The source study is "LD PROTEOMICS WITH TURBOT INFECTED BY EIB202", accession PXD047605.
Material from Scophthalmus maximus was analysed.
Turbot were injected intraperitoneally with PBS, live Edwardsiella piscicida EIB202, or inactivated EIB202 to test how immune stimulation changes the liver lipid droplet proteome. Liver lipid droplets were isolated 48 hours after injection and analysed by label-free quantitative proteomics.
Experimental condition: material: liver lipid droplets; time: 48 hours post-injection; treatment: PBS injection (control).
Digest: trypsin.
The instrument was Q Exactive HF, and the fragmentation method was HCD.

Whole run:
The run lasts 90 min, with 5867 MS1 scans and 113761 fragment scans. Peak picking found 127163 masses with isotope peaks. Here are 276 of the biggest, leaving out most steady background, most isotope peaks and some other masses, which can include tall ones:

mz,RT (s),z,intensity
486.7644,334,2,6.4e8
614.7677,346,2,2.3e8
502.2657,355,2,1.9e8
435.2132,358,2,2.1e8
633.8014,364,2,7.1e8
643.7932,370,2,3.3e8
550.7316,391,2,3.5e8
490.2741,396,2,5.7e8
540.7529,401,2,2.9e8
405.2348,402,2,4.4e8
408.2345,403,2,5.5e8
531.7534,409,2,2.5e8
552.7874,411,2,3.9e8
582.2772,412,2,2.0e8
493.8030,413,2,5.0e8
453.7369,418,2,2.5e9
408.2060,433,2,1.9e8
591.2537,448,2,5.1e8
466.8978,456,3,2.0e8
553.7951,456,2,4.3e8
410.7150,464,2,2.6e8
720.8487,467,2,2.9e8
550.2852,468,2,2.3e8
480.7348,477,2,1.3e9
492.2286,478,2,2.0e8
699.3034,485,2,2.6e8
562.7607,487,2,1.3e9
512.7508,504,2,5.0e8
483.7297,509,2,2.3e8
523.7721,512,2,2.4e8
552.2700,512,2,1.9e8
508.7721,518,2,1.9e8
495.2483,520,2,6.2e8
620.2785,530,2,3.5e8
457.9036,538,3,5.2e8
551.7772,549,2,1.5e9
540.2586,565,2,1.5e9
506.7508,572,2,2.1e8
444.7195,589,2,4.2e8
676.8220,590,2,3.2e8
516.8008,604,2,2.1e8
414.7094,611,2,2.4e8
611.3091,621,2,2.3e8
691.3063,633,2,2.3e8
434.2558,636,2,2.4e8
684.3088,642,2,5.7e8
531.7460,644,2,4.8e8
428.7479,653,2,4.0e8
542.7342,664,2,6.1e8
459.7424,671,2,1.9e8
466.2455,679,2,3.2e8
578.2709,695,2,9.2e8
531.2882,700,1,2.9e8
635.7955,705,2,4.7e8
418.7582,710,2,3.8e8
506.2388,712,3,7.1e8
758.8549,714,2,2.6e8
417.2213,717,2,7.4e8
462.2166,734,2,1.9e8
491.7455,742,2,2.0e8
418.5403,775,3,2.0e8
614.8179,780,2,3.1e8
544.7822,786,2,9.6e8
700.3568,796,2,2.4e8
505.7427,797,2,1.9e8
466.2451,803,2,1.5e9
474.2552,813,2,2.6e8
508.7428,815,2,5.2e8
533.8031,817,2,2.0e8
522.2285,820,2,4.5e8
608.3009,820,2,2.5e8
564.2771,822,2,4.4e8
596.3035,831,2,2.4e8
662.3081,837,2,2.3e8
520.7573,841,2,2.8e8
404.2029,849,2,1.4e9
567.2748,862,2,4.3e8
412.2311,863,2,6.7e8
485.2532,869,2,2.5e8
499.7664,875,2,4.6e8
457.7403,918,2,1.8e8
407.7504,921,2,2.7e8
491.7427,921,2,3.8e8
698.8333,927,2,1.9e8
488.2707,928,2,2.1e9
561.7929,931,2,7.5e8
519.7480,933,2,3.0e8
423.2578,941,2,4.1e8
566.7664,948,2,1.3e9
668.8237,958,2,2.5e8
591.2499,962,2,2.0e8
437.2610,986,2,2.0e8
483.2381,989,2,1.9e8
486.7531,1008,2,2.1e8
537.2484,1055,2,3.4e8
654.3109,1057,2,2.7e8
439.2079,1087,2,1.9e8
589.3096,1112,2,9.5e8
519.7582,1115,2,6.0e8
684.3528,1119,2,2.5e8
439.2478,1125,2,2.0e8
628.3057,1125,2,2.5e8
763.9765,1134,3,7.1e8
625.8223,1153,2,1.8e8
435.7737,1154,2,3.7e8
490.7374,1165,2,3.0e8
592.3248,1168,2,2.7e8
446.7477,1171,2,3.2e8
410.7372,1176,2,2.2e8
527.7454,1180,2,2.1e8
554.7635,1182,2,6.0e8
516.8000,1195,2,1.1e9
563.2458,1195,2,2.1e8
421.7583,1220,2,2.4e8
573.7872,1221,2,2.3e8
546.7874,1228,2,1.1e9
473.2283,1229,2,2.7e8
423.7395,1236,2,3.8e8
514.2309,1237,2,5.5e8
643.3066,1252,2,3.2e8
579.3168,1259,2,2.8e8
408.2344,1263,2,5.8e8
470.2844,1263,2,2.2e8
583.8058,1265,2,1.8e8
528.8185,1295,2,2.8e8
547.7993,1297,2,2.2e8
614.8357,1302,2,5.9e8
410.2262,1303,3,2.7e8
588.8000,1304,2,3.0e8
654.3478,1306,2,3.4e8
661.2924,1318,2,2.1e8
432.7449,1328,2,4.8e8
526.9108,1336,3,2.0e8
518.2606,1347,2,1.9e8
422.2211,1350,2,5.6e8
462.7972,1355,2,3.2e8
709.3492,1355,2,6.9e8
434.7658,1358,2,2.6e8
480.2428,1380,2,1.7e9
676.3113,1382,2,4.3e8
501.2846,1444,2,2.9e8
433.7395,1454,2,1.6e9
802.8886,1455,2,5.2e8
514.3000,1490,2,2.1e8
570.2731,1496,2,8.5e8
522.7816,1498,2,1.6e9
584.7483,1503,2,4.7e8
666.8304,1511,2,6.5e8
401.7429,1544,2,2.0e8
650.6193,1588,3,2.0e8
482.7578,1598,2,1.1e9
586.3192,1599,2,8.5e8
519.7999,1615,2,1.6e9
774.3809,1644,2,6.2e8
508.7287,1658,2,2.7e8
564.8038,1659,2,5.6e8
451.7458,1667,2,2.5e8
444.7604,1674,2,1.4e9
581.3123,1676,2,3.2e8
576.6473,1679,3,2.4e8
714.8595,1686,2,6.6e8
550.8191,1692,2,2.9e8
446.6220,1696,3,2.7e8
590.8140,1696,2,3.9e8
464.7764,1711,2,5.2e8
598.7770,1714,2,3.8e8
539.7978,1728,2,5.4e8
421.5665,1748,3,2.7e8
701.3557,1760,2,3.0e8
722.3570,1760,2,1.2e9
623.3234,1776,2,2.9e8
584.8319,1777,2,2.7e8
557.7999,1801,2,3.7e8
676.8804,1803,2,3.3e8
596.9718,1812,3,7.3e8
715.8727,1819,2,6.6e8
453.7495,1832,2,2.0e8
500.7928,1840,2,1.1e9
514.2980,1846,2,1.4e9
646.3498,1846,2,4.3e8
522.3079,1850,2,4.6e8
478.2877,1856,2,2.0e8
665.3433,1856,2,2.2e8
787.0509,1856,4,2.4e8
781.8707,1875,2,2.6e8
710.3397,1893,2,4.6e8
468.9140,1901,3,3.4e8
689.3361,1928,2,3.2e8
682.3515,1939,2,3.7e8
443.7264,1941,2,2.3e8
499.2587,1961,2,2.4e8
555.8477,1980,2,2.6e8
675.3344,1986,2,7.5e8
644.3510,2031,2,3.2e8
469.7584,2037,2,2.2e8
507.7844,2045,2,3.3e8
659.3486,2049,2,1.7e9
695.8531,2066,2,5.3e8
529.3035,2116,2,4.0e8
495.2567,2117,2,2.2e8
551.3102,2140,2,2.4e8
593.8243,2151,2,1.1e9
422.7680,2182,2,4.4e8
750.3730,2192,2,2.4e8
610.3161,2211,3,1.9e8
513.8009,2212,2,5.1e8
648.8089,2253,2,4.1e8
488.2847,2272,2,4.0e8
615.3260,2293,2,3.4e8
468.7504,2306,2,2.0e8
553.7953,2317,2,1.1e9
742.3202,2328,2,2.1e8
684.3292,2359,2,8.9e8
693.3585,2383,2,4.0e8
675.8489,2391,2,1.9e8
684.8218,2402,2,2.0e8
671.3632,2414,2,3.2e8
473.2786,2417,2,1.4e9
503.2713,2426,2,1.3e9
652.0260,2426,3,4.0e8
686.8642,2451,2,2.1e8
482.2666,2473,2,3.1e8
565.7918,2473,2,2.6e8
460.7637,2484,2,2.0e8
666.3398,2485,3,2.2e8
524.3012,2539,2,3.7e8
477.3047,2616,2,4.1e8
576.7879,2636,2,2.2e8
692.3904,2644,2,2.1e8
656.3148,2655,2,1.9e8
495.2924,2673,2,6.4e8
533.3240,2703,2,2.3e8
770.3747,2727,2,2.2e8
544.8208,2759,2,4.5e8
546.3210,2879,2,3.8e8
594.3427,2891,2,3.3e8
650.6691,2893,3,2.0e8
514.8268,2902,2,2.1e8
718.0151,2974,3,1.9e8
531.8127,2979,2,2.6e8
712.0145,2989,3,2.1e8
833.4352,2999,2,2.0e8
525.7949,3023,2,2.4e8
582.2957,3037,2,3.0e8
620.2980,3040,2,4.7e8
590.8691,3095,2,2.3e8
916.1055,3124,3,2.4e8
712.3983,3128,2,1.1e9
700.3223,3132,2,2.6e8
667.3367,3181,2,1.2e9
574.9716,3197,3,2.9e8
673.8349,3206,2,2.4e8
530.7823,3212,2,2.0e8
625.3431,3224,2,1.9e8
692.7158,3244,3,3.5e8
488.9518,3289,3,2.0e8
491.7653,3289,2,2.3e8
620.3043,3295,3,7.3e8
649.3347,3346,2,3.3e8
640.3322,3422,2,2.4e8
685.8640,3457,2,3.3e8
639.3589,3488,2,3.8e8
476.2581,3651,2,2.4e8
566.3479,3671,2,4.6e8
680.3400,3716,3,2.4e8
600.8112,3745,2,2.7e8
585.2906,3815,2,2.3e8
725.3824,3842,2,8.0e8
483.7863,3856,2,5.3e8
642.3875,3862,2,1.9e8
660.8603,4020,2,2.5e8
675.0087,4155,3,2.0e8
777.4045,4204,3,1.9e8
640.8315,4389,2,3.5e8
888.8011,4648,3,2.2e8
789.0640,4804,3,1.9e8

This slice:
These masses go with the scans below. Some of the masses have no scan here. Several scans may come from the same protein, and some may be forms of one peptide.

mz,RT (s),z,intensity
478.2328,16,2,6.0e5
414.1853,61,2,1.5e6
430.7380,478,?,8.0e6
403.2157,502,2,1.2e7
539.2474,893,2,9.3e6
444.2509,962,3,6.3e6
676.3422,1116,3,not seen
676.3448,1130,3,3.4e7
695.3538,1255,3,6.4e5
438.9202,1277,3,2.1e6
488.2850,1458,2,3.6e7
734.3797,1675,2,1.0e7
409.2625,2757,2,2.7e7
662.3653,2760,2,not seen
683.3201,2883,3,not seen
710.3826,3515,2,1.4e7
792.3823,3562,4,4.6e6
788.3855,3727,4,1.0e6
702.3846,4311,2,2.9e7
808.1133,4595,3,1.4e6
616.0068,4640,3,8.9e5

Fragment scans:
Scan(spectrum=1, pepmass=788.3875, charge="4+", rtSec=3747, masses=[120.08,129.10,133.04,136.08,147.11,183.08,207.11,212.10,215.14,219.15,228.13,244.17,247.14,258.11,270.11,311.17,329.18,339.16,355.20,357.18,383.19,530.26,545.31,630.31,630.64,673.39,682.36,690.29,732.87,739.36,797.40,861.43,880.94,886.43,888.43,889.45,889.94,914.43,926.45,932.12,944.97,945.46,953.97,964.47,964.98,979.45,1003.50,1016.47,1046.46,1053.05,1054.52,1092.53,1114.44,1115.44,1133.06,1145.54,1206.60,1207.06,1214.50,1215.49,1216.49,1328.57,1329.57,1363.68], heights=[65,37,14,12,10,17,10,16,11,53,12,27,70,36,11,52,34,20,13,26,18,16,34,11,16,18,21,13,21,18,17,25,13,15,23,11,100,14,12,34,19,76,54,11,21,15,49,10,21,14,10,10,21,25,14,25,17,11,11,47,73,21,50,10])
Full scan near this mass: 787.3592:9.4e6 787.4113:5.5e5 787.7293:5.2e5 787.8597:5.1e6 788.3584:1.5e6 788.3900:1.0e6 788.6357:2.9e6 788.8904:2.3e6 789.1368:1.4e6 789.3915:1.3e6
Marked peaks: 120.08 -> imm. F; 129.10 -> y1-H2O; 133.04 -> imm. C(cam); 147.11 -> y1; 183.08 -> b2-H2O; 215.14 -> int(TL); 228.13 -> int(VQ); 258.11 -> b3; 270.11 -> int(PDG); 329.18 -> a4; 339.16 -> b4-H2O; 357.18 -> b4; 383.19 -> int(PDGL); 530.26 -> int(PDGLF); 545.31 -> y5; 682.36 -> y6; 690.29 -> int(PDGLFC[Carbamidomethyl]); 732.87 -> y13++; 739.36 -> b8; 797.40 -> y14++; 861.43 -> y16++; 880.94 -> y17-H2O++; 886.43 -> b9; 889.94 -> y17++; 932.12 -> y26+++; 944.97 -> y18-H2O++; 945.46 -> b27+++; 953.97 -> y18++; 979.45 -> y8; 1003.50 -> y19++; 1046.46 -> b10; 1053.05 -> y20++; 1092.53 -> y9; 1133.06 -> y21++; 1145.54 -> b11; 1206.60 -> y22++; 1363.68 -> y12
Sequence: EAGVPDGLFC[Carbamidomethyl]VVQGGAETGTLLC[Carbamidomethyl]HHPMVAK
ID confidence: 99%

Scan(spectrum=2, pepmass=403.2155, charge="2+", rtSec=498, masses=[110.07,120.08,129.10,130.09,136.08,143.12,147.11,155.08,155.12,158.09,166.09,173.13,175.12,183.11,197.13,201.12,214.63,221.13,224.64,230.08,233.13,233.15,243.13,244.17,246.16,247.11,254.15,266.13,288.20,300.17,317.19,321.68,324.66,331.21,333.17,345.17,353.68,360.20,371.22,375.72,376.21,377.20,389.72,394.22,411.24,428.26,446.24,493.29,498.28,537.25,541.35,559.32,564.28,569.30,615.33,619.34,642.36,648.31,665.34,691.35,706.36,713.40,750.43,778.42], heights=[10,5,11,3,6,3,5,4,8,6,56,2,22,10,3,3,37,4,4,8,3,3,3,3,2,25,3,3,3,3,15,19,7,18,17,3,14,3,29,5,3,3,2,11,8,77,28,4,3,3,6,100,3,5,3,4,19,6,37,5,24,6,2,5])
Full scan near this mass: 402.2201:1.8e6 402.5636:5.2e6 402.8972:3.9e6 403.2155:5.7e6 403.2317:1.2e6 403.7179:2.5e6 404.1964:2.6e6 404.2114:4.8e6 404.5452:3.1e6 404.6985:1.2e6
Marked peaks: 158.09 -> y1-NH3; 175.12 -> y1; 183.11 -> b2-CH4SO; 246.16 -> y2; 247.11 -> b2; 300.17 -> y3-NH3; 317.19 -> y3; 321.68 -> y6-CH4SO++; 345.17 -> y6-NH3++; 353.68 -> y6++; 360.20 -> b3; 371.22 -> p-CH4SO++; 446.24 -> y4; 559.32 -> y5; 642.36 -> y6-CH4SO; 706.36 -> y6
Sequence: VM[Oxidation]LEAAR
ID confidence: 99%
Likely co-fragmented peptide: KGHAVGDIPGVR (3+, m/z 402.56): 331.21 -> y3; 394.22 -> b4; 428.26 -> y4; 493.29 -> b5; 541.35 -> y5; 665.34 -> b7; 713.40 -> y7; 778.42 -> b8

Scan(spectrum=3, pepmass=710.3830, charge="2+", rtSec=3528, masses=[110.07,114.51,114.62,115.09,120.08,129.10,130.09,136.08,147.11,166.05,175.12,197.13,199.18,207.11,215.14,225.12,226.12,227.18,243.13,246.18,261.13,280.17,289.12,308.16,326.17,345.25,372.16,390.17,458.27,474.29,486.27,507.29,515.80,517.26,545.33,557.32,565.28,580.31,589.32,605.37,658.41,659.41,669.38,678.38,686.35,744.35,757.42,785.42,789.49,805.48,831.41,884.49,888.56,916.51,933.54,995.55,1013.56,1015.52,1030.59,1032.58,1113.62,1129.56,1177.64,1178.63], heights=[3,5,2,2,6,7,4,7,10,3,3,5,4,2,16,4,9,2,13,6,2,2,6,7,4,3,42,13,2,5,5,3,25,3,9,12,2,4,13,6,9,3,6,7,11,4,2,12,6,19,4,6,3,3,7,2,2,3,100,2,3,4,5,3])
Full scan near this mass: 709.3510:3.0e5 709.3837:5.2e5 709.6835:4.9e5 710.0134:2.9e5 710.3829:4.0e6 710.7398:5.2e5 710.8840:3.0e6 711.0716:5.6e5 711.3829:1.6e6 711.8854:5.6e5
Marked peaks: 120.08 -> imm. F; 129.10 -> y1-H2O; 130.09 -> y1-NH3; 147.11 -> y1; 215.14 -> a2; 225.12 -> b2-H2O; 226.12 -> int(PQ); 243.13 -> b2; 246.18 -> y2; 261.13 -> int(IM[Oxidation]); 326.17 -> b3-CH4SO; 345.25 -> y3; 372.16 -> b3-H2O; 390.17 -> b3; 458.27 -> y8-H2O++; 474.29 -> y4; 486.27 -> int(PQFL); 507.29 -> y9-NH3++; 515.80 -> y9++; 545.33 -> y5; 557.32 -> y10-CH4SO++; 580.31 -> y10-H2O++; 589.32 -> y10++; 658.41 -> y6; 678.38 -> p-CH4SO++; 686.35 -> int(PQFLAE); 805.48 -> y7; 916.51 -> y8-NH3; 933.54 -> y8; 1013.56 -> y9-NH3; 1030.59 -> y9; 1177.64 -> y10
Sequence: EIM[Oxidation]PQFLAEVVK
ID confidence: 99%

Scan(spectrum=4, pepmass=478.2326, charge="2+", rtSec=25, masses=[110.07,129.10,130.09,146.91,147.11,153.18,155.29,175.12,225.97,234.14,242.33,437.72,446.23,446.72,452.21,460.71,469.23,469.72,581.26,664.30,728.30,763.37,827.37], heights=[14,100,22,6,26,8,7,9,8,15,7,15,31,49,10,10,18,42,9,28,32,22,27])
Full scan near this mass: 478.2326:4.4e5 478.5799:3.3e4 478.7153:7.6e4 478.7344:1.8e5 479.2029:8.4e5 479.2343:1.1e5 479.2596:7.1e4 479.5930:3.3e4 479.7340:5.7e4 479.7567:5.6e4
Marked peaks: 129.10 -> y1-H2O; 130.09 -> y1-NH3; 147.11 -> y1; 234.14 -> y2; 446.23 -> p-CH4SO++; 452.21 -> y4; 469.23 -> p-H2O++; 469.72 -> p-NH3++; 581.26 -> y5; 664.30 -> y6-CH4SO; 728.30 -> y6; 763.37 -> y7-CH4SO; 827.37 -> y7
Sequence: KVM[Oxidation]EMSSK
ID confidence: 90%
Other contenders: KVMEM[Oxidation]SSK, 5%
Same sequence; the site is what is uncertain.

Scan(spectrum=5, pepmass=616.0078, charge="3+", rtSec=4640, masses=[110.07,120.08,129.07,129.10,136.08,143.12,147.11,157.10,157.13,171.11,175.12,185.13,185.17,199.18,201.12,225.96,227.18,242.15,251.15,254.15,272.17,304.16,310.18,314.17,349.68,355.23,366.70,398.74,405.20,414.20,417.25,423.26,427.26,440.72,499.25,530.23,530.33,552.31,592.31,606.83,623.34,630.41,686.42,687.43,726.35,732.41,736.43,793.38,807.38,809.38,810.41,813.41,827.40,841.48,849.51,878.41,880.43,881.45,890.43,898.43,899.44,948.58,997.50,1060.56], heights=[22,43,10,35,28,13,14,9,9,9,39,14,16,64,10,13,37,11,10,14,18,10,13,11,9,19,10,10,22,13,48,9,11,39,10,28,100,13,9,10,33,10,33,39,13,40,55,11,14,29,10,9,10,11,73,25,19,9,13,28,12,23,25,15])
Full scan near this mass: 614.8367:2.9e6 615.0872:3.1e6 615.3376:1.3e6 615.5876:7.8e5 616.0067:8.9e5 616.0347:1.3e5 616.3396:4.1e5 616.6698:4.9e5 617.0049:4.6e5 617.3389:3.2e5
Marked peaks: 129.10 -> y1-H2O; 136.08 -> imm. Y; 147.11 -> y1; 157.10 -> a2; 254.15 -> a3; 310.18 -> y2; 423.26 -> y3; 427.26 -> int(ILAE); 530.23 -> b5; 552.31 -> y4; 623.34 -> y5; 726.35 -> b7; 736.43 -> y6; 809.38 -> b8-H2O; 827.40 -> b8; 849.51 -> y7; 880.43 -> b9-H2O; 898.43 -> b9; 948.58 -> y8; 997.50 -> b10
Sequence: PSPM[Oxidation]TPVTAVILAEIYK
ID confidence: 95%

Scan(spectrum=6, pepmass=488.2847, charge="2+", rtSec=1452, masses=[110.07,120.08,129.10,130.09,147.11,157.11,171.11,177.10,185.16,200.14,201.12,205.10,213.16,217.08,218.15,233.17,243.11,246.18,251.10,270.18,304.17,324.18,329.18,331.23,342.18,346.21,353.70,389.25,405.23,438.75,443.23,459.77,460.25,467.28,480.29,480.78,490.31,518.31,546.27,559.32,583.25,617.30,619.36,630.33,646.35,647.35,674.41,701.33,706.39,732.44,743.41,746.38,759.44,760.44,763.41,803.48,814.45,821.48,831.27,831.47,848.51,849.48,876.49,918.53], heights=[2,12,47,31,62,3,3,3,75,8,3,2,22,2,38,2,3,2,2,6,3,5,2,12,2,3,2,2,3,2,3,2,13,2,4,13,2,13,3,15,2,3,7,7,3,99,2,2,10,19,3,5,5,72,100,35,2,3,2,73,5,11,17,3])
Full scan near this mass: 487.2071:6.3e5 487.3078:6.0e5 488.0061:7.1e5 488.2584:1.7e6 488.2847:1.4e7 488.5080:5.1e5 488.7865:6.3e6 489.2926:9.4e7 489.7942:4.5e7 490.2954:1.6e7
Marked peaks: 120.08 -> imm. F; 129.10 -> y1-H2O; 130.09 -> y1-NH3; 147.11 -> y1; 171.11 -> int(LG); 177.10 -> int(GF-CO); 185.16 -> a2; 200.14 -> y2-H2O; 201.12 -> y2-NH3; 205.10 -> int(GF); 213.16 -> b2; 218.15 -> y2; 243.11 -> int(NQ); 270.18 -> b3; 329.18 -> y3-NH3; 342.18 -> int(VNQ); 346.21 -> y3; 353.70 -> y6++; 438.75 -> y8++; 443.23 -> y4-NH3; 460.25 -> y4; 559.32 -> y5; 706.39 -> y6; 746.38 -> y7-NH3; 763.41 -> y7; 876.49 -> y8
Sequence: VLGFVNQAK
ID confidence: 99%

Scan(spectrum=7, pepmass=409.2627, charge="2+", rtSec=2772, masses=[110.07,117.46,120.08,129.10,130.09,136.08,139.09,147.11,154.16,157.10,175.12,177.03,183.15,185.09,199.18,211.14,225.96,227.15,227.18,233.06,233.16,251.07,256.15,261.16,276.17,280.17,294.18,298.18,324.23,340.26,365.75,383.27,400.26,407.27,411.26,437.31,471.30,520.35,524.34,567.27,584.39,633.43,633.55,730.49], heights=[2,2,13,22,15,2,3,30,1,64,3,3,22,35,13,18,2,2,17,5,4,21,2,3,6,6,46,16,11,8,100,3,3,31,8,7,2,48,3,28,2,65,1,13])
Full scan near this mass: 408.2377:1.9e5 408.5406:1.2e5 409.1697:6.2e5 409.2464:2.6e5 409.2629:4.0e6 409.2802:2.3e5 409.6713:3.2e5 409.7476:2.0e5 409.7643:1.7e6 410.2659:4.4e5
Marked peaks: 120.08 -> imm. F; 129.10 -> y1-H2O; 130.09 -> y1-NH3; 147.11 -> y1; 157.10 -> a2; 183.15 -> int(PL-CO); 185.09 -> b2; 199.18 -> int(LI-CO); 211.14 -> int(PL); 227.18 -> int(LI); 233.16 -> int(IF-CO); 261.16 -> int(IF); 276.17 -> y2-H2O; 280.17 -> b3-H2O; 294.18 -> y2; 298.18 -> b3; 324.23 -> int(PLI); 340.26 -> int(LII); 365.75 -> y6++; 383.27 -> a4; 400.26 -> p-H2O++; 407.27 -> y3; 411.26 -> b4; 437.31 -> int(PLII); 520.35 -> y4; 524.34 -> b5; 633.43 -> y5; 730.49 -> y6
Sequence: SPLIIFK
ID confidence: 99%

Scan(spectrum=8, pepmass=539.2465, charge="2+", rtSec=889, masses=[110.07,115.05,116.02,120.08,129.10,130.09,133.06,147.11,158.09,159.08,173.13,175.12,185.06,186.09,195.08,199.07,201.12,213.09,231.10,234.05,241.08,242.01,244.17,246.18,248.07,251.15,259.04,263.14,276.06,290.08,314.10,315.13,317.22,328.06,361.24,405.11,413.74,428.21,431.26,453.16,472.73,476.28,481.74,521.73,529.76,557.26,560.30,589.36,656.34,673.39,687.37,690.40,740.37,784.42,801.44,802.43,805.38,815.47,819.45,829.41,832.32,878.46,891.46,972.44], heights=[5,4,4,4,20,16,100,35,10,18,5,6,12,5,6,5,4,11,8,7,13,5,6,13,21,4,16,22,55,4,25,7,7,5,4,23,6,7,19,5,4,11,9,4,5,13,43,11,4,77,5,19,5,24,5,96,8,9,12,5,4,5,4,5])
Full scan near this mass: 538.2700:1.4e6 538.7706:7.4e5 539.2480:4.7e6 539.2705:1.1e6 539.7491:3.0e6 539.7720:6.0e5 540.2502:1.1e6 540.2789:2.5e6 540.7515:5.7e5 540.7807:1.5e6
Marked peaks: 129.10 -> y1-H2O; 130.09 -> y1-NH3; 147.11 -> y1; 158.09 -> int(NA-CO); 186.09 -> int(NA); 246.18 -> y2; 248.07 -> a2; 276.06 -> b2; 290.08 -> int(C[Carbamidomethyl]E); 315.13 -> int(ENA); 317.22 -> y3; 405.11 -> b3; 428.21 -> int(LENA); 431.26 -> y4; 472.73 -> y8-H2O++; 481.74 -> y8++; 560.30 -> y5; 673.39 -> y6; 784.42 -> y7-H2O; 802.43 -> y7; 832.32 -> b7
Sequence: DC[Carbamidomethyl]ELENAVK
ID confidence: 99%

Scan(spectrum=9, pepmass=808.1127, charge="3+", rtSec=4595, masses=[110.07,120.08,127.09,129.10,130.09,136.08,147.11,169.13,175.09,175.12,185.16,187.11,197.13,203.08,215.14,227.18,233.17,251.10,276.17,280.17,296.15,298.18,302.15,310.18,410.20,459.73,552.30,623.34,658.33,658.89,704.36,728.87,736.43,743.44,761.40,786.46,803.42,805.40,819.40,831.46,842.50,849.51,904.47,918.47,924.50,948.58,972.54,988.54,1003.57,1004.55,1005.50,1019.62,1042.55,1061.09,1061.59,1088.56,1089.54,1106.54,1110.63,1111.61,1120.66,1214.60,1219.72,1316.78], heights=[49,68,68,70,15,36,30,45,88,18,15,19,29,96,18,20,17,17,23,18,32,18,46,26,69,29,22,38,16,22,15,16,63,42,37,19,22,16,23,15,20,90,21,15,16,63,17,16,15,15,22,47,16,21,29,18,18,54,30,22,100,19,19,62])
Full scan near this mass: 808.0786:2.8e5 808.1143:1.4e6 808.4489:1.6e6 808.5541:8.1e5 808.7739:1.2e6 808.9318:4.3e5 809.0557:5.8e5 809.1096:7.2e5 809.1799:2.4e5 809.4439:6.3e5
Against scan 5, this peptide measures about 576.31 Da heavier. The peaks in common include scan 5's y1, y2, y4, y5, y6, y7 and y8. Moved by the same mass: scan 5's b5 to 1106.54 (b10 here).
Marked peaks: 120.08 -> imm. F; 129.10 -> y1-H2O; 130.09 -> y1-NH3; 136.08 -> imm. Y; 147.11 -> y1; 169.13 -> int(PV-CO); 175.09 -> a2; 197.13 -> int(PV); 203.08 -> b2; 227.18 -> int(IL); 276.17 -> int(FK); 280.17 -> int(TPV-H2O); 298.18 -> int(TPV); 302.15 -> b3; 310.18 -> y2; 552.30 -> y4; 623.34 -> y5; 658.89 -> y12++; 728.87 -> b14-H2O++; 736.43 -> y6; 761.40 -> b7; 831.46 -> y15++; 849.51 -> y7; 948.58 -> y8; 1005.50 -> b9; 1019.62 -> y9; 1061.09 -> y19++; 1061.59 -> y19++ 13C; 1106.54 -> b10; 1110.63 -> y20++; 1120.66 -> y10; 1219.72 -> y11; 1316.78 -> y12
Sequence: AMVFKPSPM[Oxidation]TPVTAVILAEIYK
ID confidence: 90%
Other contenders: AMVFKPSP[Oxidation]MTPVTAVILAEIYK, 5%
Same sequence; the site is what is uncertain.

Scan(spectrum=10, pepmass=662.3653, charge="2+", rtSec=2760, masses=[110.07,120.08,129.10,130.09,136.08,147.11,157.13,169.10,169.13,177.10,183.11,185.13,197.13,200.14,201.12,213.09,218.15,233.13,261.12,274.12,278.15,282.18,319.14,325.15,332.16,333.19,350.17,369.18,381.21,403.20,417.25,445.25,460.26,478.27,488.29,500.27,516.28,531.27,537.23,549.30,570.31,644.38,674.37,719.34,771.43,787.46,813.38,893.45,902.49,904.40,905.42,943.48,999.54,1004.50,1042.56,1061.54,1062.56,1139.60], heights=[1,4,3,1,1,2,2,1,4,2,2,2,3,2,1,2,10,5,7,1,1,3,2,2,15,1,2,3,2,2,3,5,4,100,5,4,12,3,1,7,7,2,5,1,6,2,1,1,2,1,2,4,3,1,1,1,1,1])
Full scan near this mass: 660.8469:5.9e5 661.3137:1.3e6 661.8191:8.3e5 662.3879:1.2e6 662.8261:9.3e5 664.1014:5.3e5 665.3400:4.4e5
Marked peaks: 157.13 -> a2; 185.13 -> b2; 282.18 -> b3; 333.19 -> y3; 570.31 -> y11++; 674.37 -> y6; 771.43 -> y7; 943.48 -> y9; 1042.56 -> y10; 1139.60 -> y11
Sequence: AIPVGDPLLDGTR
ID confidence: 90%

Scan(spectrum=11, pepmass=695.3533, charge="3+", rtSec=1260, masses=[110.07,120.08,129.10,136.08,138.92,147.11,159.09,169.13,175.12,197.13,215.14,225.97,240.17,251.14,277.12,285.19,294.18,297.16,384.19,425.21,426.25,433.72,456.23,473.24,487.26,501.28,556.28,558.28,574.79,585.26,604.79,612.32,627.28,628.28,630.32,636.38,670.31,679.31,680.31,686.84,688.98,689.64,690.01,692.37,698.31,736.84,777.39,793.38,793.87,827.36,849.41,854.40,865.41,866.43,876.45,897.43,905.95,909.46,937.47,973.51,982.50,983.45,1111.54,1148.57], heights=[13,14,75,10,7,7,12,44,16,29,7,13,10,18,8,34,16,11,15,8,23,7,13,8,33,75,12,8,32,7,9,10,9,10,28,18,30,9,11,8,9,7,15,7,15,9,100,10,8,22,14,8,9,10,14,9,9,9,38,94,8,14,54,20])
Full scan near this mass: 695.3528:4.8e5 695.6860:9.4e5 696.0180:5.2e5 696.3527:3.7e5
Marked peaks: 120.08 -> imm. F; 129.10 -> a1; 169.13 -> int(PV-CO); 175.12 -> y1; 197.13 -> int(PV); 251.14 -> y5++; 277.12 -> int(FE); 285.19 -> b2; 297.16 -> int(PAQ); 425.21 -> int(PAQQ); 456.23 -> b8++; 473.24 -> int(EPVF); 487.26 -> y9++; 501.28 -> y5; 556.28 -> b10++; 604.79 -> b11++; 612.32 -> y6-H2O; 630.32 -> y6; 679.31 -> y13-H2O++; 692.37 -> b6-NH3; 777.39 -> y7; 876.45 -> y8; 973.51 -> y9; 982.50 -> b9; 1111.54 -> b10
Sequence: [Carbamidomethyl]-VKPAQQSDAEPVFEPATGR
ID confidence: 50%
Other contenders: VK[Carbamidomethyl]PAQQSDAEPVFEPATGR, 20%
Same sequence; the site is what is uncertain.

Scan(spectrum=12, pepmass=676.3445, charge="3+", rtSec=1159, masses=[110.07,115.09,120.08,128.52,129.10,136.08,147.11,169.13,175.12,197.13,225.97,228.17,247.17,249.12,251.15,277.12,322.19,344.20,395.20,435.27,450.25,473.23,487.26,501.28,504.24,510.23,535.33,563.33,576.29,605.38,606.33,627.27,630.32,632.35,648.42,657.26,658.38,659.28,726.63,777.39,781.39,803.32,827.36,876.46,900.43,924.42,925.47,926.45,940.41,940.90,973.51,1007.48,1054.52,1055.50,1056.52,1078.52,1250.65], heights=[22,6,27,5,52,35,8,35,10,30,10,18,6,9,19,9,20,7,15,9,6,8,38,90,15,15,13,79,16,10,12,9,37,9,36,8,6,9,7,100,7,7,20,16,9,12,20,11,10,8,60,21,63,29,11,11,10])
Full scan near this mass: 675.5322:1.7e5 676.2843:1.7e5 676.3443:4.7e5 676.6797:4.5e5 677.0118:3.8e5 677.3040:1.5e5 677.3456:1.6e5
Marked peaks: 120.08 -> imm. F; 169.13 -> int(PV-CO); 175.12 -> y1; 197.13 -> int(PV); 228.17 -> b2; 249.12 -> int(FE-CO); 251.15 -> y5++; 277.12 -> int(FE); 344.20 -> int(PVF); 487.26 -> y9++; 501.28 -> y5; 576.29 -> b11++; 627.27 -> int(PAQQSD); 630.32 -> y6; 777.39 -> y7; 876.46 -> y8; 900.43 -> y17++; 925.47 -> b9; 973.51 -> y9; 1054.52 -> b10; 1250.65 -> b12
Sequence: VKPAQQSDAEPVFEPATGR
ID confidence: 90%

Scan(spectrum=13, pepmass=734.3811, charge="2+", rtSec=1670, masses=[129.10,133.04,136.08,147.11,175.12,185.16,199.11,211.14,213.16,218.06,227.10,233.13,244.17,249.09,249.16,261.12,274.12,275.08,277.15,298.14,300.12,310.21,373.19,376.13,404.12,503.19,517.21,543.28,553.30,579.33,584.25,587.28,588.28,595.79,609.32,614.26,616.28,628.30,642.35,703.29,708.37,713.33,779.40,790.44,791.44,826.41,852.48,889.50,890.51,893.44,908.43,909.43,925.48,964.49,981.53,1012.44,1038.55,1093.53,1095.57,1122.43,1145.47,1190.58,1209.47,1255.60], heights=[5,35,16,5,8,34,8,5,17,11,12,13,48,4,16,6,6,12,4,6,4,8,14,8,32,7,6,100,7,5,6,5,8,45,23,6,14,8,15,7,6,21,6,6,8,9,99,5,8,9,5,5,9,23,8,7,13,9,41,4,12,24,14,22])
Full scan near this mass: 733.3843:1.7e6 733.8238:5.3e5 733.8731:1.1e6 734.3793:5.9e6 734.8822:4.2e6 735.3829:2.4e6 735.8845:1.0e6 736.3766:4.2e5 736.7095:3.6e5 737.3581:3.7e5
Marked peaks: 129.10 -> y1-H2O; 133.04 -> imm. C(cam); 147.11 -> y1; 185.16 -> a2; 199.11 -> int(EP-CO); 211.14 -> int(PI); 213.16 -> b2; 218.06 -> int(C[Carbamidomethyl]G); 227.10 -> int(EP); 244.17 -> y2; 274.12 -> int(LC[Carbamidomethyl]); 275.08 -> int(C[Carbamidomethyl]GG); 300.12 -> int(PSD); 310.21 -> int(PIV); 373.19 -> b3; 404.12 -> int(C[Carbamidomethyl]GGE); 543.28 -> y5; 588.28 -> a6; 609.32 -> int(PIVPSD); 616.28 -> b6; 628.30 -> y12++; 642.35 -> y6; 713.33 -> b7; 826.41 -> b8; 852.48 -> y8; 925.48 -> b9; 981.53 -> y9; 1038.55 -> y10; 1095.57 -> y11; 1255.60 -> y12
Sequence: VLC[Carbamidomethyl]GGEPIVPSDPK
ID confidence: 99%

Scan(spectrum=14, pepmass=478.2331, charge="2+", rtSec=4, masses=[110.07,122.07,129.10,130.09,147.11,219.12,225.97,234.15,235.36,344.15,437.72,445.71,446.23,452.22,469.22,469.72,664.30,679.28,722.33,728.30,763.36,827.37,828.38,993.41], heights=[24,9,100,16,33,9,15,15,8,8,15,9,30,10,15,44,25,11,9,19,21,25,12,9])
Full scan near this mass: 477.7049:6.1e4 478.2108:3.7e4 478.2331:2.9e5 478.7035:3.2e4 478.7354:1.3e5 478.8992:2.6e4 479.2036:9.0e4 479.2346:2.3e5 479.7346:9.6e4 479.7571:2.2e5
The same precursor as scan 4 and at about the same time. Recurring here: scan 4's y1, y2, y4, y6 and y7.
Marked peaks: 129.10 -> y1-H2O; 130.09 -> y1-NH3; 147.11 -> y1; 234.15 -> y2; 446.23 -> p-CH4SO++; 452.22 -> y4; 469.72 -> p-NH3++; 664.30 -> y6-CH4SO; 722.33 -> b6; 728.30 -> y6; 827.37 -> y7
Sequence: KVM[Oxidation]EMSSK
ID confidence: 90%
Other contenders: KVMEM[Oxidation]SSK, 5%
Same sequence; the site is what is uncertain.

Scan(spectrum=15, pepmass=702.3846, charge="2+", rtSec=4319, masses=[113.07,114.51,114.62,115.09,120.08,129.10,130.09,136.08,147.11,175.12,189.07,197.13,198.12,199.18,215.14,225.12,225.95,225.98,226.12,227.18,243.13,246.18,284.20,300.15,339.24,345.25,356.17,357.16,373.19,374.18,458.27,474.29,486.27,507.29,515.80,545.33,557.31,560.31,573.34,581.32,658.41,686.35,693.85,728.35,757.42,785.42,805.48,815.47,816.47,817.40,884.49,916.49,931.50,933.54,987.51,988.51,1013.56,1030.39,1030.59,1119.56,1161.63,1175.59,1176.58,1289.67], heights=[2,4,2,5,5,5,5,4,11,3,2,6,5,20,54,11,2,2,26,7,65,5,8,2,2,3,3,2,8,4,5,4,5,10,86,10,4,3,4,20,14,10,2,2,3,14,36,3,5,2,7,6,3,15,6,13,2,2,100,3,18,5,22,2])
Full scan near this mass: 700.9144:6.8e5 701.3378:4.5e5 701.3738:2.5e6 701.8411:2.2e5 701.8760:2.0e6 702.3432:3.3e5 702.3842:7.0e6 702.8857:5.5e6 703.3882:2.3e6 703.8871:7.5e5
Relative to scan 3, the neutral mass is about 16.00 Da lighter. Shared peaks include scan 3's y3, y4, y5, y6, y7, y8, y9 and y9++. Shifted by that mass, divided by the ion's charge: scan 3's b3 to 374.18, y10 to 1161.63, y10++ to 581.32.
Marked peaks: 120.08 -> imm. F; 129.10 -> y1-H2O; 130.09 -> y1-NH3; 147.11 -> y1; 198.12 -> int(PQ-CO); 215.14 -> a2; 225.12 -> b2-H2O; 226.12 -> int(PQ); 243.13 -> b2; 246.18 -> y2; 300.15 -> int(AEV); 345.25 -> y3; 356.17 -> b3-H2O; 357.16 -> int(MPQ); 373.19 -> int(PQF); 374.18 -> b3; 458.27 -> y8-H2O++; 474.29 -> y4; 486.27 -> int(PQFL); 507.29 -> y9-NH3++; 515.80 -> y9++; 545.33 -> y5; 557.31 -> int(PQFLA); 581.32 -> y10++; 658.41 -> y6; 686.35 -> int(PQFLAE); 728.35 -> b6-H2O; 805.48 -> y7; 933.54 -> y8; 1013.56 -> y9-NH3; 1030.59 -> y9; 1161.63 -> y10
Sequence: EIMPQFLAEVVK
ID confidence: 99%

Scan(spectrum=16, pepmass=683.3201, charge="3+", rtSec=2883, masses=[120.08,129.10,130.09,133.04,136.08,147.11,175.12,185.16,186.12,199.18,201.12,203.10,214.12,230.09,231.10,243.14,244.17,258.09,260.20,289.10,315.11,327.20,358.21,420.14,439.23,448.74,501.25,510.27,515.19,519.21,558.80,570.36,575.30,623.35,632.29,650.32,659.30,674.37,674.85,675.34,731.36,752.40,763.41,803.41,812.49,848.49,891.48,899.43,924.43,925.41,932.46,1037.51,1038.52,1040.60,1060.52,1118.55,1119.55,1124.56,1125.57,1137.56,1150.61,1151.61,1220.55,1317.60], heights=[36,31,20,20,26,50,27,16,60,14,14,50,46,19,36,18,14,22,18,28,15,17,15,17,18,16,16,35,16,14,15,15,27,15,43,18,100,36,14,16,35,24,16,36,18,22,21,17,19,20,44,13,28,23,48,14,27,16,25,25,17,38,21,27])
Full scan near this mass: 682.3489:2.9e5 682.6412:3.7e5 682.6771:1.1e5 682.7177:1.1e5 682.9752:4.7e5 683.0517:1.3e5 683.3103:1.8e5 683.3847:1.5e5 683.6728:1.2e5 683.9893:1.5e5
Marked peaks: 129.10 -> y1-H2O; 130.09 -> y1-NH3; 133.04 -> imm. C(cam); 147.11 -> y1; 185.16 -> a2; 260.20 -> y2; 289.10 -> int(C[Carbamidomethyl]GA); 315.11 -> int(PC[Carbamidomethyl]G); 420.14 -> int(C[Carbamidomethyl]QM); 501.25 -> b4; 515.19 -> int(PC[Carbamidomethyl]GAE); 519.21 -> int(C[Carbamidomethyl]QMV); 575.30 -> y5; 632.29 -> b5; 659.30 -> y12++; 674.37 -> y6; 731.36 -> b6; 803.41 -> y7; 932.46 -> y8; 1060.52 -> y10; 1220.55 -> y11; 1317.60 -> y12
Sequence: VLC[Carbamidomethyl]QMVPC[Carbamidomethyl]GAEEVDEAIK
ID confidence: 99%
Likely co-fragmented peptide: RLQQQNQLDLEIIVNPK (3+, m/z 683.72): 244.17 -> y2; 358.21 -> y3; 570.36 -> y5; 812.49 -> y7; 1040.60 -> y9

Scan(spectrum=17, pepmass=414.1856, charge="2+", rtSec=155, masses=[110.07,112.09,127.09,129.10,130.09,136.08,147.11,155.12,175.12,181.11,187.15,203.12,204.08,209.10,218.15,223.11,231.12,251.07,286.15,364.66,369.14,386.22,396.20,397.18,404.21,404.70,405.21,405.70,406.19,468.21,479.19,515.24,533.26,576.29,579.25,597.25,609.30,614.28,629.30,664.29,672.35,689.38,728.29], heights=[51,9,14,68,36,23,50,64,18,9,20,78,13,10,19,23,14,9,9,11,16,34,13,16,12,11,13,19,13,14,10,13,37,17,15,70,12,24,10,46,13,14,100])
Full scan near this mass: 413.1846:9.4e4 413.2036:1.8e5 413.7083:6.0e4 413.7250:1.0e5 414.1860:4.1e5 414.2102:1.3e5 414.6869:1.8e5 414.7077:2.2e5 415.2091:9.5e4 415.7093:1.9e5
Marked peaks: 129.10 -> y1-H2O; 130.09 -> y1-NH3; 147.11 -> y1; 203.12 -> a2; 231.12 -> b2; 364.66 -> y6++; 404.21 -> y4-CH4SO; 468.21 -> y4; 533.26 -> y5-CH4SO; 579.25 -> y5-H2O; 597.25 -> y5; 728.29 -> y6
Sequence: VMEM[Oxidation]SSK
ID confidence: 75%

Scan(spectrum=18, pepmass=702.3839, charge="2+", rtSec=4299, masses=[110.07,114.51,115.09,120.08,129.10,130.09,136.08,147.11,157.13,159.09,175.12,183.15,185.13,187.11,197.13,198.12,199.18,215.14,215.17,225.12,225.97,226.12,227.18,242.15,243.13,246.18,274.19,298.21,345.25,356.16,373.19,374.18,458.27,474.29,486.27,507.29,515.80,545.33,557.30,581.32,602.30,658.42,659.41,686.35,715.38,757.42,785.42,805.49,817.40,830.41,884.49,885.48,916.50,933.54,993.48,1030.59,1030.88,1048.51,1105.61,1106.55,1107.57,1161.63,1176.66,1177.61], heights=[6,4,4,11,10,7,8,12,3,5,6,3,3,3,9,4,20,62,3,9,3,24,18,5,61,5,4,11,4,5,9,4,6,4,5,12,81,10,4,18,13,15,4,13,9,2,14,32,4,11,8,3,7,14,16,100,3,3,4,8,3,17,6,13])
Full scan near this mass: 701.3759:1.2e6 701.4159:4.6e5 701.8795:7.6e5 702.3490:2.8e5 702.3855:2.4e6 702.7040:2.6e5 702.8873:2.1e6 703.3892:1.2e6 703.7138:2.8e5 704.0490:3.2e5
Same precursor as scan 15 and at about the same time. Recurring here: that scan's y5, y6, y7, y8, y9, y9++, y10 and y10++.
Marked peaks: 120.08 -> imm. F; 129.10 -> y1-H2O; 130.09 -> y1-NH3; 147.11 -> y1; 157.13 -> int(LA-CO); 185.13 -> int(LA); 198.12 -> int(PQ-CO); 215.14 -> a2; 225.12 -> b2-H2O; 226.12 -> int(PQ); 243.13 -> b2; 246.18 -> y2; 345.25 -> y3; 356.16 -> b3-H2O; 373.19 -> int(PQF); 374.18 -> b3; 458.27 -> y8-H2O++; 474.29 -> y4; 486.27 -> int(PQFL); 507.29 -> y9-NH3++; 515.80 -> y9++; 545.33 -> y5; 581.32 -> y10++; 658.42 -> y6; 686.35 -> int(PQFLAE); 805.49 -> y7; 933.54 -> y8; 1030.59 -> y9; 1161.63 -> y10
Sequence: EIMPQFLAEVVK
ID confidence: 99%

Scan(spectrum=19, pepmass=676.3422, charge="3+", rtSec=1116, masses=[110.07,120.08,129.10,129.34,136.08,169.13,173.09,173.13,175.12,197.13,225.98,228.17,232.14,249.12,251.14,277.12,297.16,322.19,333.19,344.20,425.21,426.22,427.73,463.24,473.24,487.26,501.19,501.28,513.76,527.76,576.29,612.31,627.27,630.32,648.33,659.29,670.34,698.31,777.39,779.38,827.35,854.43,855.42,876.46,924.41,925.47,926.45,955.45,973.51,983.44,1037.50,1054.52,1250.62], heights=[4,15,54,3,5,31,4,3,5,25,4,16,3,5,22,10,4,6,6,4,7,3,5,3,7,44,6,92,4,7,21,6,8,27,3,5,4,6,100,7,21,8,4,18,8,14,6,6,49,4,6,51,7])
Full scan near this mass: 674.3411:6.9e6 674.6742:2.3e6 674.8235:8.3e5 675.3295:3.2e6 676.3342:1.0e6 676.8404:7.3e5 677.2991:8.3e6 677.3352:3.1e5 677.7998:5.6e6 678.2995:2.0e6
Same precursor as scan 12. The peaks in common include scan 12's y1, y5, y5++, y6, y7, y8, y9 and y9++.
Marked peaks: 120.08 -> imm. F; 169.13 -> int(PV-CO); 173.09 -> int(AT); 175.12 -> y1; 197.13 -> int(PV); 228.17 -> b2; 232.14 -> y2; 251.14 -> y5++; 277.12 -> int(FE); 297.16 -> int(PAQ); 333.19 -> y3; 344.20 -> int(PVF); 427.73 -> b8++; 463.24 -> b9++; 473.24 -> int(EPVF); 487.26 -> y9++; 501.28 -> y5; 527.76 -> b10++; 576.29 -> b11++; 612.31 -> y6-H2O; 627.27 -> int(PAQQSD); 630.32 -> y6; 670.34 -> p-H2O+++; 777.39 -> y7; 876.46 -> y8; 925.47 -> b9; 973.51 -> y9; 1037.50 -> b10-NH3; 1054.52 -> b10
Sequence: VKPAQQSDAEPVFEPATGR
ID confidence: 99%

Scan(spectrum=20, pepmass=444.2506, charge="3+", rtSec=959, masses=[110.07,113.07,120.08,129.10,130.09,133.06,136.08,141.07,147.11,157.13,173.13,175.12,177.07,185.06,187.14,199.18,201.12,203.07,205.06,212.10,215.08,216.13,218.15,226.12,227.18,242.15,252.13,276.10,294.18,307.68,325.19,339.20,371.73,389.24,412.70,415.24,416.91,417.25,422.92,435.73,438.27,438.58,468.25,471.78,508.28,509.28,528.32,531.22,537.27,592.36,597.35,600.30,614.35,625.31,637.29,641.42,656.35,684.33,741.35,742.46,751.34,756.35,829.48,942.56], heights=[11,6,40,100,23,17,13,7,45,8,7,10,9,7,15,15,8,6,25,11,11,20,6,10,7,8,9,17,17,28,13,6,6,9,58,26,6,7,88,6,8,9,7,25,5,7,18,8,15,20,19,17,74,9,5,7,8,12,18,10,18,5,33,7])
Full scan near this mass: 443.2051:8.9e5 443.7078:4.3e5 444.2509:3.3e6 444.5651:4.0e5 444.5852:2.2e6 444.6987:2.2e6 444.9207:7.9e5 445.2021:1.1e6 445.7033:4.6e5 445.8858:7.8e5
Marked peaks: 129.10 -> y1-H2O; 130.09 -> y1-NH3; 141.07 -> b2-CH4SO; 147.11 -> y1; 177.07 -> a2; 205.06 -> b2; 212.10 -> b3-CH4SO; 242.15 -> int(GAL); 276.10 -> b3; 307.68 -> y5++; 325.19 -> b4-CH4SO; 339.20 -> int(PQL); 371.73 -> y6++; 389.24 -> y3; 415.24 -> y7++; 422.92 -> p-CH4SO+++; 438.27 -> b5-CH4SO; 438.58 -> p-NH3+++; 468.25 -> int(PQLE); 471.78 -> y8++; 528.32 -> y9++; 592.36 -> y11++; 614.35 -> y5; 829.48 -> y7; 942.56 -> y8
Sequence: M[Oxidation]GALISKPQLEK
ID confidence: 99%

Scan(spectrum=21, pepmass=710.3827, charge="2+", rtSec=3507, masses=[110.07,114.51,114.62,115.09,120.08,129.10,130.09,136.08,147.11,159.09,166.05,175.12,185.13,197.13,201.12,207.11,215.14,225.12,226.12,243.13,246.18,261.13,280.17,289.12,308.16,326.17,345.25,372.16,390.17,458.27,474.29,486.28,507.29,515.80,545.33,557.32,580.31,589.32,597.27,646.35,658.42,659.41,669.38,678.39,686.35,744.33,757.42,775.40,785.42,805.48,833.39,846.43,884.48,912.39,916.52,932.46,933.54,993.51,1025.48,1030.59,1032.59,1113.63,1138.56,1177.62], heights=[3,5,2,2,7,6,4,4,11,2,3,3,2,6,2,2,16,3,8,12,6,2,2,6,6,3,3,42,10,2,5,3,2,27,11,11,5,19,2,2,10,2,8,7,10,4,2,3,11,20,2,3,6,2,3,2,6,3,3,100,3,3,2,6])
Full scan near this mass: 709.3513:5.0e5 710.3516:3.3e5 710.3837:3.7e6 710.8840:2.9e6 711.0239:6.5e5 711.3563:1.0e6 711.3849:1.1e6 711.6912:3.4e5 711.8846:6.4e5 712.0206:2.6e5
Same precursor as scan 3 and at about the same time. The peaks in common include scan 3's y5, y6, y7, y8, y9, y9++, y10 and y10++.
Marked peaks: 120.08 -> imm. F; 129.10 -> y1-H2O; 130.09 -> y1-NH3; 147.11 -> y1; 185.13 -> int(LA); 215.14 -> a2; 225.12 -> b2-H2O; 226.12 -> int(PQ); 243.13 -> b2; 246.18 -> y2; 261.13 -> int(IM[Oxidation]); 326.17 -> b3-CH4SO; 345.25 -> y3; 372.16 -> b3-H2O; 390.17 -> b3; 458.27 -> y8-H2O++; 474.29 -> y4; 507.29 -> y9-NH3++; 515.80 -> y9++; 545.33 -> y5; 557.32 -> y10-CH4SO++; 580.31 -> y10-H2O++; 589.32 -> y10++; 597.27 -> b5-H2O; 658.42 -> y6; 678.39 -> p-CH4SO++; 686.35 -> int(PQFLAE); 805.48 -> y7; 916.52 -> y8-NH3; 933.54 -> y8; 1030.59 -> y9; 1113.63 -> y10-CH4SO; 1177.62 -> y10
Sequence: EIM[Oxidation]PQFLAEVVK
ID confidence: 99%

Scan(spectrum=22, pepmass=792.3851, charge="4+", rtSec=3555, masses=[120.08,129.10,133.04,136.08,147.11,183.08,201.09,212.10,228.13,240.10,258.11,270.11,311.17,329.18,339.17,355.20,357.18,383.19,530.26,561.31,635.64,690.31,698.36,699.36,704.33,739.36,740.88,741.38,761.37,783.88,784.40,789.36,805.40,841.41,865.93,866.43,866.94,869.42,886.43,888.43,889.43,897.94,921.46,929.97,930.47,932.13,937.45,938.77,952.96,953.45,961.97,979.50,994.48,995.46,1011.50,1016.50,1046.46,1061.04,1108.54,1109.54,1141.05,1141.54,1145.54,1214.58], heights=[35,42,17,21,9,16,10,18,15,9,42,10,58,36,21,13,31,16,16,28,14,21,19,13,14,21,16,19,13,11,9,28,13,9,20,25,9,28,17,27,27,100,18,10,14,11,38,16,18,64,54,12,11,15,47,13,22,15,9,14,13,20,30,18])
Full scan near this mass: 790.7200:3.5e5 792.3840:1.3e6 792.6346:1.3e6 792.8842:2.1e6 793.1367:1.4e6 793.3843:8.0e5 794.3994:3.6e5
Compared with scan 1, the neutral mass is about 15.99 Da heavier. Recurring here: that scan's b3, b4, b8, b9, b10, b11 and y1. Moved by the same mass, divided by the ion's charge: scan 1's y5 to 561.31, y6 to 698.36, y8 to 995.46, y9 to 1108.54, y13++ to 740.88.
Marked peaks: 120.08 -> imm. F; 129.10 -> y1-H2O; 133.04 -> imm. C(cam); 147.11 -> y1; 183.08 -> b2-H2O; 201.09 -> b2; 228.13 -> int(VQ); 240.10 -> b3-H2O; 258.11 -> b3; 270.11 -> int(PDG); 329.18 -> a4; 339.17 -> b4-H2O; 357.18 -> b4; 383.19 -> int(PDGL); 530.26 -> int(PDGLF); 561.31 -> y5; 698.36 -> y6; 739.36 -> b8; 740.88 -> y13++; 741.38 -> y13++ 13C; 805.40 -> y14++; 869.42 -> y16++; 886.43 -> b9; 889.43 -> y17-NH3++; 897.94 -> y17++; 929.97 -> y18-CH4SO++; 930.47 -> y18-CH4SO++ 13C; 937.45 -> y26+++; 952.96 -> y18-H2O++; 953.45 -> y18-NH3++; 961.97 -> y18++; 979.50 -> y19-CH4SO++; 995.46 -> y8; 1011.50 -> y19++; 1046.46 -> b10; 1061.04 -> y20++; 1108.54 -> y9; 1141.05 -> y21++; 1145.54 -> b11; 1214.58 -> y22++
Sequence: EAGVPDGLFC[Carbamidomethyl]VVQGGAETGTLLC[Carbamidomethyl]HHPM[Oxidation]VAK
ID confidence: 99%

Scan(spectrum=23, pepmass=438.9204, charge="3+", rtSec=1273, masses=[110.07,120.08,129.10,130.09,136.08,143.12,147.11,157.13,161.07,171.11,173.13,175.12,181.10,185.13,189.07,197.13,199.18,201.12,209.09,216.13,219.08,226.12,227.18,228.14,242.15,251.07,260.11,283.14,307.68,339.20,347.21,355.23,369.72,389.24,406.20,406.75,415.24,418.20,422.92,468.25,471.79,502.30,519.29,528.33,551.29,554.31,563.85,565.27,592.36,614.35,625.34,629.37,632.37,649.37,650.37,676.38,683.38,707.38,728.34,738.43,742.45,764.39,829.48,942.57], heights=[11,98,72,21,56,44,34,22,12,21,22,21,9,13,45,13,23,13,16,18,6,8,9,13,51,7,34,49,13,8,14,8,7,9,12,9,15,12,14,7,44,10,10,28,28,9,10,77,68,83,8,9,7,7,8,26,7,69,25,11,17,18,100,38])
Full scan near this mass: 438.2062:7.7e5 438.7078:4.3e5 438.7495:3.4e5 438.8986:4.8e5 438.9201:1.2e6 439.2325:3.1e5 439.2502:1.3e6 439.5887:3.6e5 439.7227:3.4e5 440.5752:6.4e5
Against scan 20, the neutral mass is about 15.99 Da lighter. The peaks in common include that scan's y5, y5++, y7, y7++, y8, y8++, y9++ and y11++. Shifted by that mass: that scan's b2 to 189.07, b3 to 260.11.
Marked peaks: 129.10 -> y1-H2O; 130.09 -> y1-NH3; 147.11 -> y1; 161.07 -> a2; 189.07 -> b2; 242.15 -> int(GAL); 260.11 -> b3; 307.68 -> y5++; 339.20 -> int(PQL); 355.23 -> int(GALI); 389.24 -> y3; 415.24 -> y7++; 468.25 -> int(PQLE); 471.79 -> y8++; 528.33 -> y9++; 563.85 -> y10++; 592.36 -> y11++; 614.35 -> y5; 742.45 -> y6; 829.48 -> y7; 942.57 -> y8
Sequence: MGALISKPQLEK
ID confidence: 99%

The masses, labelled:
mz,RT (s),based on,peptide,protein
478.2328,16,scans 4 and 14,KVM[Oxidation]EMSSK (site uncertain),ALDH9A1
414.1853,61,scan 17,VMEM[Oxidation]SSK (uncertain),"ALDH9A1, if the peptide is right"
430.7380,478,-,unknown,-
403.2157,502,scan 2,VM[Oxidation]LEAAR,ALDH9A1
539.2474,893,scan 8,DC[Carbamidomethyl]ELENAVK,ALDH9A1
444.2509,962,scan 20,M[Oxidation]GALISKPQLEK,ALDH9A1
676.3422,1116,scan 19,VKPAQQSDAEPVFEPATGR,ALDH9A1
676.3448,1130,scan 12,VKPAQQSDAEPVFEPATGR,ALDH9A1
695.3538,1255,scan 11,[Carbamidomethyl]-VKPAQQSDAEPVFEPATGR (only a guess),"ALDH9A1, if the peptide is right"
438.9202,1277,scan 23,MGALISKPQLEK,ALDH9A1
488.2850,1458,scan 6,VLGFVNQAK,ALDH9A1
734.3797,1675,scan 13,VLC[Carbamidomethyl]GGEPIVPSDPK,ALDH9A1
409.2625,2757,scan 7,SPLIIFK,ALDH9A1
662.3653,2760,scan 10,AIPVGDPLLDGTR,ALDH9A1
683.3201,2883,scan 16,VLC[Carbamidomethyl]QMVPC[Carbamidomethyl]GAEEVDEAIK,ALDH9A1
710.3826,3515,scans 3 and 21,EIM[Oxidation]PQFLAEVVK,ALDH9A1
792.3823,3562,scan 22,EAGVPDGLFC[Carbamidomethyl]VVQGGAETGTLLC[Carbamidomethyl]HHPM[Oxidation]VAK,ALDH9A1
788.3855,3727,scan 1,EAGVPDGLFC[Carbamidomethyl]VVQGGAETGTLLC[Carbamidomethyl]HHPMVAK,ALDH9A1
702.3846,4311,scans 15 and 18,EIMPQFLAEVVK,ALDH9A1
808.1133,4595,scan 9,AMVFKPSPM[Oxidation]TPVTAVILAEIYK (site uncertain),ALDH9A1
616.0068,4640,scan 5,PSPM[Oxidation]TPVTAVILAEIYK,ALDH9A1

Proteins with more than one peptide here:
- Scans 1, 2, 3, 4, 5, 6, 7, 8, 9, 10, 12, 13, 14, 15, 16, 18, 19, 20, 21, 22 and 23: 14 peptides of Aldehyde dehydrogenase 9 family, member A1a, tandem duplicate 2 (ALDH9A1, A0A8D2ZPU5). These scans cover residues 54-90, 110-116, 210-261, 273-280, 293-308, 333-344, 348-381 and 387-400 of its 528 residues. Scans 11 and 17 may belong here too.